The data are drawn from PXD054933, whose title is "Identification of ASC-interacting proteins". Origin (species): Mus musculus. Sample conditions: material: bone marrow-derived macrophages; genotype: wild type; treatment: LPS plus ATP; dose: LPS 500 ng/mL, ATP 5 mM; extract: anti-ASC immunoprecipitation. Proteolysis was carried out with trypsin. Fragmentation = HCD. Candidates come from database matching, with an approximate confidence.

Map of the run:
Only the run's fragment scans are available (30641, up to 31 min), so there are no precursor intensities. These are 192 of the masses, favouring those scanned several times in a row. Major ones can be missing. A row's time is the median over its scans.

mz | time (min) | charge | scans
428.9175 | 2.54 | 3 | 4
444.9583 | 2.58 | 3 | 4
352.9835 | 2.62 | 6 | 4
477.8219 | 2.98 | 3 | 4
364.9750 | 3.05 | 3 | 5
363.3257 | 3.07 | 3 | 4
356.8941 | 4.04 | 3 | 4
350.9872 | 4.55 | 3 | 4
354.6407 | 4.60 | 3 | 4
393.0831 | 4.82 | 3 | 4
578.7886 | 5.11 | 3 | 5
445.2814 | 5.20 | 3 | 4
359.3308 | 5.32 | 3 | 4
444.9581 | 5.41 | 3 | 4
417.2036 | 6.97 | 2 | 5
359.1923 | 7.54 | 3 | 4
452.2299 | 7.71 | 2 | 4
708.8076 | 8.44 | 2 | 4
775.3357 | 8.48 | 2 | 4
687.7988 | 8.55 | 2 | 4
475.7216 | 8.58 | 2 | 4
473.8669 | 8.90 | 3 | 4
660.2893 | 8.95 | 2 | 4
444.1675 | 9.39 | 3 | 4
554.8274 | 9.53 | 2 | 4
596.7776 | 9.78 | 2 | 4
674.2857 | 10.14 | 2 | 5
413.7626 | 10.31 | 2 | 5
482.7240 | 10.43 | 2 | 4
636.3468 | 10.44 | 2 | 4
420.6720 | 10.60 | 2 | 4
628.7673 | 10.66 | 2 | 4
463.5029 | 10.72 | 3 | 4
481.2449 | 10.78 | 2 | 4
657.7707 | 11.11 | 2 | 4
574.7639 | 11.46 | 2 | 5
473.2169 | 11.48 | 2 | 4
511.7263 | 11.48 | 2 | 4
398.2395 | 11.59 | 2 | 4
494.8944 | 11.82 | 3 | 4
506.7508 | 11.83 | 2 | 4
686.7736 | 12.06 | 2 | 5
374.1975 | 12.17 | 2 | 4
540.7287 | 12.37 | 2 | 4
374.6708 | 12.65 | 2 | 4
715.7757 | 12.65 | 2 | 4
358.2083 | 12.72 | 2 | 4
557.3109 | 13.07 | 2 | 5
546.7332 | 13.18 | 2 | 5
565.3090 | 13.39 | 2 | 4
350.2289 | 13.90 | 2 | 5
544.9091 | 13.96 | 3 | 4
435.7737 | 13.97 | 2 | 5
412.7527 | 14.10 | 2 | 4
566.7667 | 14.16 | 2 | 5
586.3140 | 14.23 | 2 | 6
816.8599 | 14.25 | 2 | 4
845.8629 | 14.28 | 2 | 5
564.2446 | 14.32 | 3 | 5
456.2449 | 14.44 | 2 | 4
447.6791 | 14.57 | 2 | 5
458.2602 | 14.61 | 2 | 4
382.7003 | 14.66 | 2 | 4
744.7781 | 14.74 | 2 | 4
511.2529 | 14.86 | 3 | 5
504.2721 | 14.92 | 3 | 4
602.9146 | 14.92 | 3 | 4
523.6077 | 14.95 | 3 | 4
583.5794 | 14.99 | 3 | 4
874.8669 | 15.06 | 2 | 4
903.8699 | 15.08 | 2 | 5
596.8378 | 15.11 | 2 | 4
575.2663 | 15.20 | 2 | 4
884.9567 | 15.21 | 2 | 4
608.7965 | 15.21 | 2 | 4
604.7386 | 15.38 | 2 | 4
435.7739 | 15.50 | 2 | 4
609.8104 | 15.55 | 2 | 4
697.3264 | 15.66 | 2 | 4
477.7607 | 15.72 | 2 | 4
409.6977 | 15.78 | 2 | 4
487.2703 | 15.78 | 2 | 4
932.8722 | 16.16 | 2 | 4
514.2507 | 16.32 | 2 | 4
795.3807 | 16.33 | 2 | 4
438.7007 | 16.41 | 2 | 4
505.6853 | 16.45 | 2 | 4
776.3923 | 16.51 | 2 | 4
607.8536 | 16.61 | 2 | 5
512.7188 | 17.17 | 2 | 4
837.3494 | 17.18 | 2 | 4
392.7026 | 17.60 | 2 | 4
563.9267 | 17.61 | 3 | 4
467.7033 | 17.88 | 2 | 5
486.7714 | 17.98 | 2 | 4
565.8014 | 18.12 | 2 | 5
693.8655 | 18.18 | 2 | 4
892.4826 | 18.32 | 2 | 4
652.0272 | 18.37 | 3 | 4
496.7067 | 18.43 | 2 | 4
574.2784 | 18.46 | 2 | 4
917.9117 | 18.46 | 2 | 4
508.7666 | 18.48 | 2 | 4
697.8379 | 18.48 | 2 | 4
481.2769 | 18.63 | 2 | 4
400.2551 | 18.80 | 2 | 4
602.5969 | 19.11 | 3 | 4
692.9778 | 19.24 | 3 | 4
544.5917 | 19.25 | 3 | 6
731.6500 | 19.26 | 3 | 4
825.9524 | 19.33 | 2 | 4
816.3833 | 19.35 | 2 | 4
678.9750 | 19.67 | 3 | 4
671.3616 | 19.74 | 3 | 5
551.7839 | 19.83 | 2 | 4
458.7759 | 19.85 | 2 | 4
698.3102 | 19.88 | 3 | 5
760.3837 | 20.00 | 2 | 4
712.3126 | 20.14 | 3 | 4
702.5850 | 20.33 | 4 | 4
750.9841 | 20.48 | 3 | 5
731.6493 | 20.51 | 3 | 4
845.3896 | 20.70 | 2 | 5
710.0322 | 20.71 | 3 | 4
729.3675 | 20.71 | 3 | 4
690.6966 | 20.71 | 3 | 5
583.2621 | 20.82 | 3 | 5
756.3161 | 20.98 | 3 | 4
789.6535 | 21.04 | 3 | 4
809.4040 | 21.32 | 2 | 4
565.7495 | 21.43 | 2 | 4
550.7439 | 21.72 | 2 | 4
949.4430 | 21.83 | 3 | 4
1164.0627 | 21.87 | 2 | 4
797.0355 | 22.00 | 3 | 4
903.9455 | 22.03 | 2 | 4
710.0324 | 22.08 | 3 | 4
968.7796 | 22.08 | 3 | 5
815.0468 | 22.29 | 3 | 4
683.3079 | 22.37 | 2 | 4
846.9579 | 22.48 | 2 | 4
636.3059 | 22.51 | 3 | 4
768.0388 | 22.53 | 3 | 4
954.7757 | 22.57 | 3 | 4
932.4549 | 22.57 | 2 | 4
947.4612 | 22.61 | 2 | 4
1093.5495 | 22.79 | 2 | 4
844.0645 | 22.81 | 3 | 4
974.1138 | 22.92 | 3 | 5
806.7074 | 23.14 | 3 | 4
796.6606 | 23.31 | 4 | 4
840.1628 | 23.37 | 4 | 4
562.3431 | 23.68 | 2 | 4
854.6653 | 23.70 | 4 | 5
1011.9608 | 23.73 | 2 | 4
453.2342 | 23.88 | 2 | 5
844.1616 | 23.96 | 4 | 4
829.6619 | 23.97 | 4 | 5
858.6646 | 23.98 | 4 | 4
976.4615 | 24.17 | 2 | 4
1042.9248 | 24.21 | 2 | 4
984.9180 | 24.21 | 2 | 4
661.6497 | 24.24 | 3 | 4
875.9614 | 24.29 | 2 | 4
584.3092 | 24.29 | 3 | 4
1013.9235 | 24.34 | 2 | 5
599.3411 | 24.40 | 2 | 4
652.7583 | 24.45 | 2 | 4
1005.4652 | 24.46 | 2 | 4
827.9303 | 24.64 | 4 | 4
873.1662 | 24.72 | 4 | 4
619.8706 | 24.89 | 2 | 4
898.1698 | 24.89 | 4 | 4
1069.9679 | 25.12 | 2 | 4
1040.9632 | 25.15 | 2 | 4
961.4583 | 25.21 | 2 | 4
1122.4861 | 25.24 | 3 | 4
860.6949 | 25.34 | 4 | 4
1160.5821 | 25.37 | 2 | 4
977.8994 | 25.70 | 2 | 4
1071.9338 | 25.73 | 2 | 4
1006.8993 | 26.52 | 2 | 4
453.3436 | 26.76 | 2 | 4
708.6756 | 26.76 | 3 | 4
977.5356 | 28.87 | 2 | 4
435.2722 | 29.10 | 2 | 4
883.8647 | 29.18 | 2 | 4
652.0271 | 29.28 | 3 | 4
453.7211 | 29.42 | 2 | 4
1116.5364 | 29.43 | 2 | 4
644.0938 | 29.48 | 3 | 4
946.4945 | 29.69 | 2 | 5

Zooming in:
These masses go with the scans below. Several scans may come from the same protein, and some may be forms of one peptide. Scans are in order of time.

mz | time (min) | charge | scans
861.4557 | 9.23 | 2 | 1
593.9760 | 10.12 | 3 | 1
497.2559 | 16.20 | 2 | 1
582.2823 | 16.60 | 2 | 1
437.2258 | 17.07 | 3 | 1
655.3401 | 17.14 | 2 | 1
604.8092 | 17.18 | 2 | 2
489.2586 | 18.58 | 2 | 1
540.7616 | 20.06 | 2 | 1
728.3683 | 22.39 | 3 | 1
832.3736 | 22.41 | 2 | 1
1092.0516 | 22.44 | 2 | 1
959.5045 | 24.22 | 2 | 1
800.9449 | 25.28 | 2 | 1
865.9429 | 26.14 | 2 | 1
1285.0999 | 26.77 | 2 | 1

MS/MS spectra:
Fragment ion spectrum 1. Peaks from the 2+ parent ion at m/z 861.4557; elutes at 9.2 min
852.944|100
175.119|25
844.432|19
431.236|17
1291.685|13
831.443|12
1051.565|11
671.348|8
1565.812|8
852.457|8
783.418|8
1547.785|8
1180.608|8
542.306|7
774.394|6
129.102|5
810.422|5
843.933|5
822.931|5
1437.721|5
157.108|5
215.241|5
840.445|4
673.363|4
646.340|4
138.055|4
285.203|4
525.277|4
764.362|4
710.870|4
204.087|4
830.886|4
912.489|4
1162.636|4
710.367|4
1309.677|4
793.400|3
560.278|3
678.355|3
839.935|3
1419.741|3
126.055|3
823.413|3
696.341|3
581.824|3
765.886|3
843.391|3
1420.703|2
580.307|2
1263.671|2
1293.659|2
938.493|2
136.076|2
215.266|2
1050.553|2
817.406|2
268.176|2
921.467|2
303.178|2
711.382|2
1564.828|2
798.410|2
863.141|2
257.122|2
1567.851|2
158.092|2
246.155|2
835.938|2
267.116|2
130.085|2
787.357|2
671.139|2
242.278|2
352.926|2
Best hit: RKQEELQHLEQQR (99%)
What each peak is:
157.11	y(1)-H2O
158.09	y(1)-NH3
175.12	y(1)
257.12	internal QQ
268.18	b(2)-NH3
285.20	b(2)
303.18	y(2)
431.24	y(3)
525.28	b(8)++
542.31	b(4)
560.28	y(4)
581.82	b(9)++
646.34	b(10)++
671.35	b(5)
673.36	y(5)
710.37	b(11)++
710.87	b(11)++ iso1
765.89	b(12)-NH3++
774.39	b(12)++
783.42	y(12)++
793.40	y(6)-NH3
810.42	y(6)
852.46	precursor-H2O++
852.94	precursor-NH3++
912.49	b(7)
921.47	y(7)-NH3
938.49	y(7)
1051.57	y(8)
1162.64	b(9)
1180.61	y(9)
1291.69	b(10)
1419.74	b(11)
1420.70	y(11)-NH3
1437.72	y(11)
1547.79	b(12)
1565.81	y(12)

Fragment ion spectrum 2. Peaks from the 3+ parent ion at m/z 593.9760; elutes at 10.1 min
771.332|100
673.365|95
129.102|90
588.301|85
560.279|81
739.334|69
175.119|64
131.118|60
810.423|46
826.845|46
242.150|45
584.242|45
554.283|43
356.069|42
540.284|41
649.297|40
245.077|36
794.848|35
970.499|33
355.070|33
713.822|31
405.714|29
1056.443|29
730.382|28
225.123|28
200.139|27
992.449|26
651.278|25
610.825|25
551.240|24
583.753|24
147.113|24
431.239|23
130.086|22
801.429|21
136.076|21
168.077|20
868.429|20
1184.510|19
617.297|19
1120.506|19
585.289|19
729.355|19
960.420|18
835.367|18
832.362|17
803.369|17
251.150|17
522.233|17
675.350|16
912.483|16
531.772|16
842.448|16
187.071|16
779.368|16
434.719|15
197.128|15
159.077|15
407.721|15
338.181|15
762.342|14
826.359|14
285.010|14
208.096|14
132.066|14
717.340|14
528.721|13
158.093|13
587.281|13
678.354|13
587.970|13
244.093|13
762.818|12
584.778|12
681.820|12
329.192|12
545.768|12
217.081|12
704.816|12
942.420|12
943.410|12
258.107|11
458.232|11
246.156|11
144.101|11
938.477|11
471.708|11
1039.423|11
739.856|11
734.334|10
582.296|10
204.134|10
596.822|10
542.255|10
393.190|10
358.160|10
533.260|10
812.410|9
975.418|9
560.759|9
Against scan 1, this peptide measures about 58.01 Da heavier. Shared peaks include that scan's y(1), y(3), y(4), y(5), y(6) and y(7). Moved by the same mass, divided by the ion's charge: scan 1's b(5) to 729.36, b(7) to 970.50, b(8)++ to 554.28, b(9)++ to 610.83, b(10)++ to 675.35.
Best hit: RK[Carboxymethyl]QEELQHLEQQR (70%); none of these (30%)
What each peak is:
158.09	y(1)-NH3
175.12	y(1)
405.71	y(6)++
431.24	y(3)
545.77	b(8)-NH3++
554.28	b(8)++
560.28	y(4)
582.30	b(4)-H2O
587.97	precursor-H2O+++
588.30	precursor-NH3+++
610.83	b(9)++
673.37	y(5)
675.35	b(10)++
729.36	b(5)
810.42	y(6)
812.41	y(12)++
842.45	b(6)
938.48	y(7)
970.50	b(7)

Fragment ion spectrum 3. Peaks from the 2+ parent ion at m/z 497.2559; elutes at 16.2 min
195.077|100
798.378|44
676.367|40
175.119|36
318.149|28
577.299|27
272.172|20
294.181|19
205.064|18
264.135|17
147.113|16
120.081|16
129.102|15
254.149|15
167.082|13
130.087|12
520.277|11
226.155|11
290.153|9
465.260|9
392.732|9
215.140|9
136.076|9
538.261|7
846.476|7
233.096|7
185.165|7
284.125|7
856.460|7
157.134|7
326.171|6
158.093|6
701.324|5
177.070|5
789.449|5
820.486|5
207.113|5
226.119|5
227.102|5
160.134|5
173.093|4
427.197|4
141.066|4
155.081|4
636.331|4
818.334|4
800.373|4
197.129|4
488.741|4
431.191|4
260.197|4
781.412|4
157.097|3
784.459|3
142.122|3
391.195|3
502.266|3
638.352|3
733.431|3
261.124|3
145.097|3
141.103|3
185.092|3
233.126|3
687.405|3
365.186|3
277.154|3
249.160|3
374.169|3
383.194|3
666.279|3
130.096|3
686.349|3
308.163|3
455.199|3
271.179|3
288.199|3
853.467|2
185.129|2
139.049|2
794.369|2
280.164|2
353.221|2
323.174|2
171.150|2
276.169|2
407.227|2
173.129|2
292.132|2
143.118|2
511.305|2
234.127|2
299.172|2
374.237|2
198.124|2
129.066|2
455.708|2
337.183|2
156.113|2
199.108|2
Best hit: M[Oxidation]GIVGPEFK (99%)
What each peak is:
120.08	immonium F
129.10	y(1)-H2O
130.09	y(1)-NH3
141.07	b(2)-CH4SO
147.11	y(1)
177.07	a(2)
205.06	b(2)
254.15	b(3)-CH4SO
276.17	y(2)-H2O
277.15	y(2)-NH3
284.13	internal GPE
290.15	a(3)
294.18	y(2)
318.15	b(3)
353.22	b(4)-CH4SO
374.17	internal PEF
383.19	internal VGPE
431.19	internal GPEF
465.26	precursor-CH4SO++
488.74	precursor-NH3++
502.27	y(4)-H2O
520.28	y(4)
577.30	y(5)
676.37	y(6)
789.45	y(7)
846.48	y(8)

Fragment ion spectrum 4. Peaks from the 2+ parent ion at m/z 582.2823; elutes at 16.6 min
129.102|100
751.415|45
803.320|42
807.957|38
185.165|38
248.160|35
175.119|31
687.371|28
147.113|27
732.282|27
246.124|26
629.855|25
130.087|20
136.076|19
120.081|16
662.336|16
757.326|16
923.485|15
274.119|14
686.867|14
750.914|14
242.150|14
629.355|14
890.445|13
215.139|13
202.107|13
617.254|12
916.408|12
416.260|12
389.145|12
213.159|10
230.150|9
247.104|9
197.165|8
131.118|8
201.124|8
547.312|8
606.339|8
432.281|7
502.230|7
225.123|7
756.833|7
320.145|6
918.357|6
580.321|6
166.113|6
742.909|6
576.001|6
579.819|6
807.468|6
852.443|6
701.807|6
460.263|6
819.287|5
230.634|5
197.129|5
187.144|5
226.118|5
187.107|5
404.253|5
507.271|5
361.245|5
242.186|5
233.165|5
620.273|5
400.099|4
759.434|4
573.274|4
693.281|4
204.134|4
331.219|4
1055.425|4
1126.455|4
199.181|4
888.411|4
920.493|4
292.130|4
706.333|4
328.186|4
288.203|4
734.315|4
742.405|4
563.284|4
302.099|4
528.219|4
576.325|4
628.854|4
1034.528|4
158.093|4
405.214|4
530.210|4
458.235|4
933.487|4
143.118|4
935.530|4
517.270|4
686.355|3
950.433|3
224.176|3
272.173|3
Best hit: QYD[Dehydrated]IDDAITK (65%); none of these (35%)
What each peak is:
129.10	y(1)-H2O
130.09	y(1)-NH3
136.08	immonium Y
147.11	y(1)
230.15	y(2)-H2O
248.16	y(2)
274.12	b(2)-H2O
292.13	b(2)
302.10	internal DDA
361.25	y(3)
389.15	b(3)
432.28	y(4)
502.23	b(4)
547.31	y(5)
573.27	precursor-H2O++
617.25	b(5)
662.34	y(6)
732.28	b(6)
803.32	b(7)
888.41	a(8)
916.41	b(8)

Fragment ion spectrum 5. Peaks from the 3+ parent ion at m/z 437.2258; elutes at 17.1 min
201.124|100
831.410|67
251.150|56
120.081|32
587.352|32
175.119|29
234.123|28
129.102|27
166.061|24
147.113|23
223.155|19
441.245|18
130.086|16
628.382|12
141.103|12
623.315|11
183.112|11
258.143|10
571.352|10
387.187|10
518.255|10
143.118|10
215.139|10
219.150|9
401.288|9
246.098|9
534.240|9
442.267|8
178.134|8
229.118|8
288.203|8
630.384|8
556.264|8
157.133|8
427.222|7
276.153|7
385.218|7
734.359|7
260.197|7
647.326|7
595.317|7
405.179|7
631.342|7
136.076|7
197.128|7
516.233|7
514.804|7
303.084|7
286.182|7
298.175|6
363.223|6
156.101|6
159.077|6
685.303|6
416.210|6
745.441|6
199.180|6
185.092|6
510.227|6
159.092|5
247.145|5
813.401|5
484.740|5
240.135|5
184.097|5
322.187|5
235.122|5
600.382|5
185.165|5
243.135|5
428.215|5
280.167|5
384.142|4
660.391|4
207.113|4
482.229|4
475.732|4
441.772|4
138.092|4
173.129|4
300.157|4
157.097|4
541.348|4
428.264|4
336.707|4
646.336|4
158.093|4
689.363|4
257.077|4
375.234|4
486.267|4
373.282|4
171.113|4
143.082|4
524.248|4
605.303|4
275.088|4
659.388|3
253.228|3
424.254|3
Best hit: DLLHPSLEEEK (99%)
What each peak is:
129.10	y(1)-H2O
130.09	y(1)-NH3
147.11	y(1)
201.12	a(2)
229.12	b(2)
240.14	b(4)++
258.14	y(2)-H2O
276.15	y(2)
280.17	internal PSL-H2O
298.18	internal PSL
387.19	y(3)-H2O
416.21	y(7)++
427.22	internal PSLE
475.73	y(8)-H2O++
484.74	y(8)++
516.23	y(4)-H2O
534.24	y(4)
556.26	internal PSLEE
647.33	y(5)
685.30	internal PSLEEE
734.36	y(6)
813.40	y(7)-H2O
831.41	y(7)

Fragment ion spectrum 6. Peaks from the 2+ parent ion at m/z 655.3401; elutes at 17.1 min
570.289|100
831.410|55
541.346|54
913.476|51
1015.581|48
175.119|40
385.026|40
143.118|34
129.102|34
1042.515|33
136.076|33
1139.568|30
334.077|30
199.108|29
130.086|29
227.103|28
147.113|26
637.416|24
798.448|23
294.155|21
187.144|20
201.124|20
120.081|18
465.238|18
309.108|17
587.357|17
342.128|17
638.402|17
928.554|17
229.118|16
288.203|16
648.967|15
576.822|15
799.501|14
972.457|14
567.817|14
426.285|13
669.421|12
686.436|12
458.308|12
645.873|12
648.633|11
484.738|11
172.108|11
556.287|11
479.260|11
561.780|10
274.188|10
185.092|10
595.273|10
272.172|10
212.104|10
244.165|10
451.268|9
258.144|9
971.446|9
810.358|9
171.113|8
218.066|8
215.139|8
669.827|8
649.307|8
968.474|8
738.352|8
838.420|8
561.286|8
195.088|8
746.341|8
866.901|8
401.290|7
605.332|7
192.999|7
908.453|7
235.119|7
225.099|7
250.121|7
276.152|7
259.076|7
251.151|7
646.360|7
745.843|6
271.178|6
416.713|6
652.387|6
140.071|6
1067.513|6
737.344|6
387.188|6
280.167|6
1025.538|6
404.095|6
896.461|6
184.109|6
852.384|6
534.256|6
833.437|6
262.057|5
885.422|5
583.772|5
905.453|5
The same neutral mass as scan 5, at another charge and at about the same time. Shared peaks include scan 5's b(2), y(1), y(2), y(7) and y(8)++.
Best hit: DLLHPSLEEEK (90%)
What each peak is:
129.10	y(1)-H2O
130.09	y(1)-NH3
147.11	y(1)
201.12	a(2)
229.12	b(2)
258.14	y(2)-H2O
276.15	y(2)
387.19	y(3)-H2O
451.27	a(4)
479.26	b(4)
484.74	y(8)++
831.41	y(7)
968.47	y(8)

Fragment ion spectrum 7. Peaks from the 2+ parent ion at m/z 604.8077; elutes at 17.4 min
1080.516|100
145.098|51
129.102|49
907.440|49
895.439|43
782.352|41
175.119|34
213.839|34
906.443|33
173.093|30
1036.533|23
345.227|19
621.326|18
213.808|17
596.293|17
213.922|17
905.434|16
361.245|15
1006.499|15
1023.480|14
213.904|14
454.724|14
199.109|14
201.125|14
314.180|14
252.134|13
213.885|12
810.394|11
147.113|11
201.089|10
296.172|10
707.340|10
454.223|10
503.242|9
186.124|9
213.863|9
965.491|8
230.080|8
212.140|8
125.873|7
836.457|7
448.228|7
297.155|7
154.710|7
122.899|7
Best hit: KGQLC[+58.0055]FEGLR (90%)
What each peak is:
175.12	y(1)
186.12	b(2)
296.17	b(3)-H2O
297.16	b(3)-NH3
314.18	b(3)
345.23	y(3)
448.23	y(7)++
503.24	y(8)-H2O++
596.29	precursor-NH3++
621.33	y(5)
782.35	y(6)
895.44	y(7)
1023.48	y(8)
1080.52	y(9)

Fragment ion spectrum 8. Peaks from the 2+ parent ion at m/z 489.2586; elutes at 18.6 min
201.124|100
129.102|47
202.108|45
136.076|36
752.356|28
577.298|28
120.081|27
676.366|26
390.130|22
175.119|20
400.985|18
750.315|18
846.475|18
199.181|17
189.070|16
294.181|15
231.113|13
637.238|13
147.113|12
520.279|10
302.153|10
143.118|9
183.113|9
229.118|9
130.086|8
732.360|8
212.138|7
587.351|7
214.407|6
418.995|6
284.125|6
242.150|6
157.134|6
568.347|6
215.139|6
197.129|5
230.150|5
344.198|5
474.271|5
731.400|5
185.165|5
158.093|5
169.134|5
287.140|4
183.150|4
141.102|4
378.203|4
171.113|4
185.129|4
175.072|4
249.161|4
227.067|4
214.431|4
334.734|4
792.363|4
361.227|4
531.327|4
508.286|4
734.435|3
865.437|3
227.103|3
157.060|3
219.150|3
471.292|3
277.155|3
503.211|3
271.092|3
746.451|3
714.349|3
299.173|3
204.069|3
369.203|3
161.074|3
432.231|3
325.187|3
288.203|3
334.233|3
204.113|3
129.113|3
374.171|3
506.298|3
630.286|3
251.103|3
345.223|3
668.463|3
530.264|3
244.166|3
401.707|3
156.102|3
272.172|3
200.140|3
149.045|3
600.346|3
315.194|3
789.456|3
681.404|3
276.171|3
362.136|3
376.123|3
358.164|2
Compared with scan 3, the neutral mass is about 15.99 Da lighter. Recurring here: scan 3's y(1), y(2), y(4), y(5), y(6), y(7) and y(8). Shifted by that mass: scan 3's b(2) to 189.07, b(3) to 302.15.
Best hit: MGIVGPEFK (99%)
What each peak is:
120.08	immonium F
129.10	y(1)-H2O
130.09	y(1)-NH3
147.11	y(1)
161.07	a(2)
189.07	b(2)
276.17	y(2)-H2O
277.16	y(2)-NH3
284.13	internal GPE
294.18	y(2)
302.15	b(3)
374.17	internal PEF
520.28	y(4)
577.30	y(5)
676.37	y(6)
789.46	y(7)
846.48	y(8)

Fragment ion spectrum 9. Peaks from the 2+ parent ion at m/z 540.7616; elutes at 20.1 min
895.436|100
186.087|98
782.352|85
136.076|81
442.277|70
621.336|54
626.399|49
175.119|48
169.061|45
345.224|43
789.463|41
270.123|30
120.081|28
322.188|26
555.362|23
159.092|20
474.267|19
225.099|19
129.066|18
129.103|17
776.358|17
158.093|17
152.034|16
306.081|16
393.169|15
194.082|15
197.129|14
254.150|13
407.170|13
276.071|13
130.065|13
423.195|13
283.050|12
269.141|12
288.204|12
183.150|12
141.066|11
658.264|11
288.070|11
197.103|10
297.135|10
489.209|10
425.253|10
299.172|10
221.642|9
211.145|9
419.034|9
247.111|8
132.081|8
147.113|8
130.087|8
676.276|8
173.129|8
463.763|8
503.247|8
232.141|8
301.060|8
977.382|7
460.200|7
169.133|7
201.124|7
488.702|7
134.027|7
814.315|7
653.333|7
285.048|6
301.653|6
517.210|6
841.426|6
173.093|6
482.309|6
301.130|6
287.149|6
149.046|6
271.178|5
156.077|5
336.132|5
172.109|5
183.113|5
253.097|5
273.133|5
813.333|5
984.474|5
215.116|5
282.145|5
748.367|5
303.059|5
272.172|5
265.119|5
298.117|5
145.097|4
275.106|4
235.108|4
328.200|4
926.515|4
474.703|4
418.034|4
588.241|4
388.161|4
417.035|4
Relative to scan 7, this peptide measures about 128.09 Da lighter. The peaks in common include scan 7's y(1), y(3), y(5), y(6) and y(7). Shifted by that mass: scan 7's b(3) to 186.09 (b(2) here).
Best hit: GQLC[+58.0055]FEGLR (90%)
What each peak is:
120.08	immonium F
158.09	a(2)
169.06	b(2)-NH3
175.12	y(1)
186.09	b(2)
271.18	a(3)
282.15	b(3)-NH3
288.20	y(2)
299.17	b(3)
328.20	y(3)-NH3
345.22	y(3)
474.27	y(4)
503.25	y(8)-H2O++
621.34	y(5)
782.35	y(6)
895.44	y(7)

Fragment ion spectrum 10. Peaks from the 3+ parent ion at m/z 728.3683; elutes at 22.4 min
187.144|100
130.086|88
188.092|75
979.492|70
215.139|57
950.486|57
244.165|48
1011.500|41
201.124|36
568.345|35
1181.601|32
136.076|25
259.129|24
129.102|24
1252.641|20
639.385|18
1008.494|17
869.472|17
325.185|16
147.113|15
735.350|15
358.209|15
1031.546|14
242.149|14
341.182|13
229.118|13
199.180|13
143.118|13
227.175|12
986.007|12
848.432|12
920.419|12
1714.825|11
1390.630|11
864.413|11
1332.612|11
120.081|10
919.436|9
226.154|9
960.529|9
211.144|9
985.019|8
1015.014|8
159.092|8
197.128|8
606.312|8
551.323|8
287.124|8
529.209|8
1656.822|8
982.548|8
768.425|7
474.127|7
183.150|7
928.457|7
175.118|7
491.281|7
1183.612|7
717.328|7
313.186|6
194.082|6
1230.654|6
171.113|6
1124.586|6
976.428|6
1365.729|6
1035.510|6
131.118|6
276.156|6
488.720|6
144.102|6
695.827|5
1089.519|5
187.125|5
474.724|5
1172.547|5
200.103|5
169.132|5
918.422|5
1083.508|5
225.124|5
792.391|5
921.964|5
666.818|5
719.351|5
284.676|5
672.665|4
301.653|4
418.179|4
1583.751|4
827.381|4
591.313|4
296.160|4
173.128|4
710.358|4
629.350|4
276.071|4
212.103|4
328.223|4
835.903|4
Best hit: TLLQGSGC[+58.0055]LAGIYLEDSKEK (90%)
What each peak is:
129.10	y(1)-H2O
130.09	y(1)-NH3
136.08	immonium Y
147.11	y(1)
187.14	a(2)
197.13	b(2)-H2O
215.14	b(2)
242.15	internal LAG
259.13	y(2)-NH3
276.16	y(2)
328.22	b(3)
491.28	y(4)
591.31	y(10)++
606.31	y(5)
735.35	y(6)
792.39	y(14)++
827.38	y(15)-NH3++
835.90	y(15)++
848.43	y(7)
864.41	y(16)++
919.44	y(17)-H2O++
928.46	y(17)++
1011.50	y(8)
1124.59	y(9)
1181.60	y(10)
1252.64	y(11)
1365.73	y(12)
1583.75	y(14)

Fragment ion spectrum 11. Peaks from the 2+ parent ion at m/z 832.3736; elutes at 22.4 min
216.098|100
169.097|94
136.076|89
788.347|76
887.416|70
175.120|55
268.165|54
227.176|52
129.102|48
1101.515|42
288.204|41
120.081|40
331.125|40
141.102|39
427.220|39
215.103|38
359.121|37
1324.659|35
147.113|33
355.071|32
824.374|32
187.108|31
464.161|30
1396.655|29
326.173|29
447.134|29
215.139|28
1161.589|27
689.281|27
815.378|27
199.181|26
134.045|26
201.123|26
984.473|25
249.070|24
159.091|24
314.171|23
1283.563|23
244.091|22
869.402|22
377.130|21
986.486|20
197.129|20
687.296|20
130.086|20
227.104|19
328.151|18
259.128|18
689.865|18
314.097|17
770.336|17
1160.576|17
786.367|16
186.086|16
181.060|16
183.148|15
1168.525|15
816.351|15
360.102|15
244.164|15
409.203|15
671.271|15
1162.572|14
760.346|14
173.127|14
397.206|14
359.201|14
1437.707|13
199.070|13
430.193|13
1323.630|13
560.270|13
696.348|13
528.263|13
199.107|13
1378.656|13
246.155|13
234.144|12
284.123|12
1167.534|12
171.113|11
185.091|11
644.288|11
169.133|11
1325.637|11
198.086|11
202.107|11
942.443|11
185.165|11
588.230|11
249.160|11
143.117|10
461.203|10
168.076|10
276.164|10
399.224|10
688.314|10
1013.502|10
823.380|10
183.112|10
Best hit: TPEVTC[+58.0055]VVVDVSQDD (90%)
What each peak is:
134.05	y(1)
171.11	a(2)
199.11	b(2)
249.07	y(2)
314.17	internal VVD
326.17	internal PEV
328.15	b(3)
331.13	internal SQD
359.12	y(3)-H2O
360.10	y(3)-NH3
377.13	y(3)
399.22	a(4)
409.20	b(4)-H2O
427.22	b(4)
430.19	internal DVSQ
447.13	y(4)-NH3
461.20	internal VTC[+58.0055]V
464.16	y(4)
528.26	b(5)
588.23	internal PEVTC[+58.0055]
671.27	b(6)-H2O
687.30	internal PEVTC[+58.0055]V
689.28	b(6)
770.34	b(7)-H2O
788.35	b(7)
869.40	b(8)-H2O
887.42	b(8)
986.49	b(9)
1101.52	b(10)

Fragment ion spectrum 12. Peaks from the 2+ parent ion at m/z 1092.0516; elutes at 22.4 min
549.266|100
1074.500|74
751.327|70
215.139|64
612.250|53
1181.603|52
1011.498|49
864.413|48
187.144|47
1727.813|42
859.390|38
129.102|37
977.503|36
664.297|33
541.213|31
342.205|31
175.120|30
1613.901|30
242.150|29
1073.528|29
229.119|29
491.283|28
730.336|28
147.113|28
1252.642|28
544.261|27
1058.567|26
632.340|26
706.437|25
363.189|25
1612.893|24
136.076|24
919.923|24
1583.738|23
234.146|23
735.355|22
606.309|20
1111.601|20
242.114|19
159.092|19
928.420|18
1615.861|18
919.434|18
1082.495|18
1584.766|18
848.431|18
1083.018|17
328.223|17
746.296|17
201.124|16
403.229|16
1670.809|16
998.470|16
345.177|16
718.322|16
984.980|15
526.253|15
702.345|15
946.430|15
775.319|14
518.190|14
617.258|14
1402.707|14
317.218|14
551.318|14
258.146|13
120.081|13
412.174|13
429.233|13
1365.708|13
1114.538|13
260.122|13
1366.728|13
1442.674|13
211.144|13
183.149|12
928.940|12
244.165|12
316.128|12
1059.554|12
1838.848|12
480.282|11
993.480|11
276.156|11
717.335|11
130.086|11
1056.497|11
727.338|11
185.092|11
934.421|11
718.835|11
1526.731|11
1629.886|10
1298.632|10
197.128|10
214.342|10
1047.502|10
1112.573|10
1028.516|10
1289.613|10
Same neutral mass as scan 10, in a different charge state and at about the same time. The peaks in common include scan 10's y(4), y(5), y(6), y(7), y(8), y(10), y(11) and y(16)++.
Best hit: TLLQGSGC[+58.0055]LAGIYLEDSKEK (90%)
What each peak is:
129.10	y(1)-H2O
130.09	y(1)-NH3
136.08	immonium Y
147.11	y(1)
187.14	a(2)
197.13	b(2)-H2O
215.14	b(2)
242.15	internal LAG
258.15	y(2)-H2O
276.16	y(2)
328.22	b(3)
345.18	internal SKE
491.28	y(4)
606.31	y(5)
717.34	y(6)-H2O
718.32	y(6)-NH3
735.36	y(6)
848.43	y(7)
864.41	y(16)++
919.43	y(17)-H2O++
919.92	y(17)-NH3++
984.98	y(18)++
993.48	y(8)-H2O
1011.50	y(8)
1181.60	y(10)
1252.64	y(11)
1526.73	y(13)
1670.81	y(15)
1727.81	y(16)
1838.85	y(17)-NH3

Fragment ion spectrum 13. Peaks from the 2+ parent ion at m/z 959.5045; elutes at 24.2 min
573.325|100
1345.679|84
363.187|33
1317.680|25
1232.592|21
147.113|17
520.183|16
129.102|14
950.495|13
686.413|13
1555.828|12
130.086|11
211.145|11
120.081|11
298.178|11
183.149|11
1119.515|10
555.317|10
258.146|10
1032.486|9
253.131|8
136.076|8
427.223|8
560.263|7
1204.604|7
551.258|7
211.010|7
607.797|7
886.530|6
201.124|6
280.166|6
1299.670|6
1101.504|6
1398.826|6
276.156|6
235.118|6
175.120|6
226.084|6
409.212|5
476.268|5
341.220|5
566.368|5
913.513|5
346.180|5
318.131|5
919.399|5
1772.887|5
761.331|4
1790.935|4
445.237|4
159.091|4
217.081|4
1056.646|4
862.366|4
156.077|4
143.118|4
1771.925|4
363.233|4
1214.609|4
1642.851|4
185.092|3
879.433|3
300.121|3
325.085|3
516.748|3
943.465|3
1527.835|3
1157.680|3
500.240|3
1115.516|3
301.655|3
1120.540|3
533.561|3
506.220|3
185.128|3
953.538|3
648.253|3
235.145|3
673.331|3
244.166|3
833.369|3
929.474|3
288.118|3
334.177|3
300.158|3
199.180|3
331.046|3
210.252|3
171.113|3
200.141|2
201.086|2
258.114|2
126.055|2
Best hit: C[+58.0055]RSDQLTGLSLLPLSEK (90%)
What each peak is:
129.10	y(1)-H2O
130.09	y(1)-NH3
143.12	internal GL-CO
147.11	y(1)
171.11	internal GL
183.15	internal LP-CO
201.12	internal LS
211.15	internal LP
217.08	internal SE
258.15	y(2)-H2O
276.16	y(2)
280.17	internal PLS-H2O
298.18	internal PLS
363.19	y(3)
427.22	internal PLSE
476.27	y(4)
516.75	b(9)++
520.18	b(4)
551.26	b(10)-H2O++
555.32	y(5)-H2O
560.26	b(10)++
573.33	y(5)
607.80	b(11)-H2O++
648.25	b(5)
673.33	b(12)++
686.41	y(6)
761.33	b(6)
862.37	b(7)
886.53	y(8)
919.40	b(8)
950.50	precursor-H2O++
1032.49	b(9)
1056.65	y(10)
1101.50	b(10)-H2O
1119.52	b(10)
1157.68	y(11)
1204.60	a(11)
1232.59	b(11)
1317.68	a(12)
1345.68	b(12)
1398.83	y(13)
1527.84	a(14)
1555.83	b(14)
1642.85	b(15)
1771.93	b(16)

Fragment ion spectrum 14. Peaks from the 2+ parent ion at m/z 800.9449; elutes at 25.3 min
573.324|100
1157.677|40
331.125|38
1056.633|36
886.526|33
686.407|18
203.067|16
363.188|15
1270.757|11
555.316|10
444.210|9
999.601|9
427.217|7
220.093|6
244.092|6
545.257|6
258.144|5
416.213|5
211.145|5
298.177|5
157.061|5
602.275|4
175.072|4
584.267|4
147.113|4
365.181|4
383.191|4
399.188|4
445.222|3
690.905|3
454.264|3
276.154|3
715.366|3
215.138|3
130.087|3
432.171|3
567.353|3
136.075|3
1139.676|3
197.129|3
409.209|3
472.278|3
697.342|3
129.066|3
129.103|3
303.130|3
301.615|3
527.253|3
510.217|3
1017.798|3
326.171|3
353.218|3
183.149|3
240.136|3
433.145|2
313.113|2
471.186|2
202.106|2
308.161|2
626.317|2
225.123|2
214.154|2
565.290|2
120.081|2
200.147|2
Against scan 13, this peptide measures about 317.12 Da lighter. Shared peaks include that scan's y(1), y(2), y(3), y(5), y(6), y(8), y(10) and y(11). Moved by the same mass: that scan's b(4) to 203.07 (b(2) here), b(5) to 331.13 (b(3) here), b(6) to 444.21 (b(4) here), b(7) to 545.26 (b(5) here), b(8) to 602.28 (b(6) here).
Best hit: SDQLTGLSLLPLSEK (99%)
What each peak is:
129.10	y(1)-H2O
130.09	y(1)-NH3
147.11	y(1)
175.07	a(2)
183.15	internal LP-CO
197.13	internal LT-H2O
203.07	b(2)
211.15	internal LP
215.14	internal LT
244.09	internal DQ
258.14	y(2)-H2O
276.15	y(2)
298.18	internal PLS
303.13	a(3)
313.11	b(3)-H2O
331.13	b(3)
363.19	y(3)
416.21	a(4)
427.22	internal PLSE
444.21	b(4)
527.25	b(5)-H2O
545.26	b(5)
555.32	y(5)-H2O
573.32	y(5)
584.27	b(6)-H2O
602.28	b(6)
686.41	y(6)
690.91	y(13)-H2O++
697.34	b(7)-H2O
715.37	b(7)
886.53	y(8)
999.60	y(9)
1056.63	y(10)
1139.68	y(11)-H2O
1157.68	y(11)
1270.76	y(12)

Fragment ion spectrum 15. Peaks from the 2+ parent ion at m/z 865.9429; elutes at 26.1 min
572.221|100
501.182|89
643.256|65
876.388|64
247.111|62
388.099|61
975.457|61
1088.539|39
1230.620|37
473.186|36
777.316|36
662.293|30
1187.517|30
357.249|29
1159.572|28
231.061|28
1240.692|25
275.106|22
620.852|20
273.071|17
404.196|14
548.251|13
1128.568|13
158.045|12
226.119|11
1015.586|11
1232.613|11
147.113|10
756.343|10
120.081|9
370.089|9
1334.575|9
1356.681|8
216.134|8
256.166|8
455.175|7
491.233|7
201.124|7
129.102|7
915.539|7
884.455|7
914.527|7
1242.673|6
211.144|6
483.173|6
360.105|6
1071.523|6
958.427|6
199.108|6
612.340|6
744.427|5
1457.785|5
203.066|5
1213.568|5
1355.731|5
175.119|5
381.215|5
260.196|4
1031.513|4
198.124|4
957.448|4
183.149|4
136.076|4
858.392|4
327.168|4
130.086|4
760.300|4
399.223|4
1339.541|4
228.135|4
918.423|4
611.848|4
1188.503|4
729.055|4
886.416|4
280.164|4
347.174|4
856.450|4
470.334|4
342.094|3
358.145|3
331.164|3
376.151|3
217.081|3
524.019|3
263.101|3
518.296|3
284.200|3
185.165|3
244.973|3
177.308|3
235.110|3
Best hit: C[+58.0055]ITDPQTGLC[+58.0055]LLPLK (90%)
What each peak is:
129.10	y(1)-H2O
130.09	y(1)-NH3
147.11	y(1)
247.11	a(2)
260.20	y(2)
275.11	b(2)
357.25	y(3)
358.15	b(3)-H2O
376.15	b(3)
470.33	y(4)
611.85	y(11)-H2O++
612.34	y(11)-NH3++
620.85	y(11)++
744.43	y(6)
914.53	y(8)
1015.59	y(9)
1240.69	y(11)
1355.73	y(12)

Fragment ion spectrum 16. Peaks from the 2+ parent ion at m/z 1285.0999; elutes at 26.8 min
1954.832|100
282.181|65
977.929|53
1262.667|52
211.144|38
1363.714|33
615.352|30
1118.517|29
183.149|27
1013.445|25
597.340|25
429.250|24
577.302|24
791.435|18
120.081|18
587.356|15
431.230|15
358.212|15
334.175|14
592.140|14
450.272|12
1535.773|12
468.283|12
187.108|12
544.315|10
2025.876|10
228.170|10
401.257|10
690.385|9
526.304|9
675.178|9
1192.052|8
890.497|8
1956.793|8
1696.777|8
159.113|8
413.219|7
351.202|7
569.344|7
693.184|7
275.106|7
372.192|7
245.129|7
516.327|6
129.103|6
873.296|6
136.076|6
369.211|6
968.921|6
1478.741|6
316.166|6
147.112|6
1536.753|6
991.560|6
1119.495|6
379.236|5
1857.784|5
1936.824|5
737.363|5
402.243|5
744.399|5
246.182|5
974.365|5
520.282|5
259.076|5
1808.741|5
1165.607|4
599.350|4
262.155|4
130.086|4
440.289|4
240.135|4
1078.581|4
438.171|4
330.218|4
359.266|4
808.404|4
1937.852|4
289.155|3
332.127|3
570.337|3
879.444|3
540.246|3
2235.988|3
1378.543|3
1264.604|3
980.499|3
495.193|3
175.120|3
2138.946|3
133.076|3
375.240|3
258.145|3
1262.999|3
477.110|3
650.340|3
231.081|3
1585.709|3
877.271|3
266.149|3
Best hit: SVFPLAPC[+58.0055]C[+58.0055]GDTPSSTVTLGC[+58.0055]LVK (90%)
What each peak is:
120.08	immonium F
129.10	y(1)-H2O
130.09	y(1)-NH3
147.11	y(1)
159.11	a(2)
183.15	internal PL-CO
187.11	b(2)
211.14	internal PL
228.17	y(2)-H2O
231.08	internal PC[+58.0055]-CO
245.13	internal FP
246.18	y(2)
259.08	internal PC[+58.0055]
275.11	internal C[+58.0055]L
282.18	internal PLA
316.17	b(3)-H2O
332.13	internal LGC[+58.0055]
334.18	b(3)
358.21	internal FPL
359.27	y(3)
379.24	internal PLAP
413.22	b(4)-H2O
429.25	internal FPLA
431.23	b(4)
477.11	internal PC[+58.0055]C[+58.0055]G
520.28	y(4)
526.30	b(5)-H2O
540.25	internal PLAPC[+58.0055]
544.32	b(5)
577.30	y(5)
587.36	a(6)
592.14	internal PC[+58.0055]C[+58.0055]GD
597.34	b(6)-H2O
615.35	b(6)
690.39	y(6)
693.18	internal PC[+58.0055]C[+58.0055]GDT
791.44	y(7)
890.50	y(8)
968.92	y(18)-H2O++
977.93	y(18)++
991.56	y(9)
1013.45	y(19)++
1078.58	y(10)
1118.52	y(21)++
1165.61	y(11)
1192.05	y(22)++
1262.67	y(12)
1363.71	y(13)
1478.74	y(14)
1535.77	y(15)
1696.78	y(16)
1857.78	y(17)
1936.82	y(18)-H2O
1937.85	y(18)-NH3
1954.83	y(18)
2025.88	y(19)
2138.95	y(20)
2235.99	y(21)

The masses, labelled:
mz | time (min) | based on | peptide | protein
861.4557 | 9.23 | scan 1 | RKQEELQHLEQQR | Plec
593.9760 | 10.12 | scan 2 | RK[Carboxymethyl]QEELQHLEQQR (uncertain) | Plec, if the peptide is right
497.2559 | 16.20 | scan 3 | M[Oxidation]GIVGPEFK | Plec
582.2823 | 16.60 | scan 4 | QYD[Dehydrated]IDDAITK (uncertain) | Plec, if the peptide is right
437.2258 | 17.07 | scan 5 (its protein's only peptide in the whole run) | DLLHPSLEEEK | Rps27l (rests on one peptide)
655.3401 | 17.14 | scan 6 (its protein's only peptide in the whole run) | DLLHPSLEEEK | Rps27l (rests on one peptide)
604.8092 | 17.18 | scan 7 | KGQLC[+58.0055]FEGLR | Plec
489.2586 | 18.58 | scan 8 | MGIVGPEFK | Plec
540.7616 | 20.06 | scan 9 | GQLC[+58.0055]FEGLR | Plec
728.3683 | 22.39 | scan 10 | TLLQGSGC[+58.0055]LAGIYLEDSKEK | Plec
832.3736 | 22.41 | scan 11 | TPEVTC[+58.0055]VVVDVSQDD | -
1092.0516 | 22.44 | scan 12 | TLLQGSGC[+58.0055]LAGIYLEDSKEK | Plec
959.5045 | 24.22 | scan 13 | C[+58.0055]RSDQLTGLSLLPLSEK | Plec
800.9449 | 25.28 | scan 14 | SDQLTGLSLLPLSEK | Plec
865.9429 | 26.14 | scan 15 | C[+58.0055]ITDPQTGLC[+58.0055]LLPLK | Plec
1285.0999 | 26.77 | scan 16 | SVFPLAPC[+58.0055]C[+58.0055]GDTPSSTVTLGC[+58.0055]LVK | -

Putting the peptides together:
- Scans 1, 3, 7, 8, 9, 10, 12, 13, 14 and 15: 8 peptides of Plectin (Plec, Q9QXS1). These scans cover residues 2713-2725, 3113-3122, 3343-3359, 3493-3512, 4137-4145 and 4252-4266 of its 4691 residues. Scans 2 and 4 may belong here too.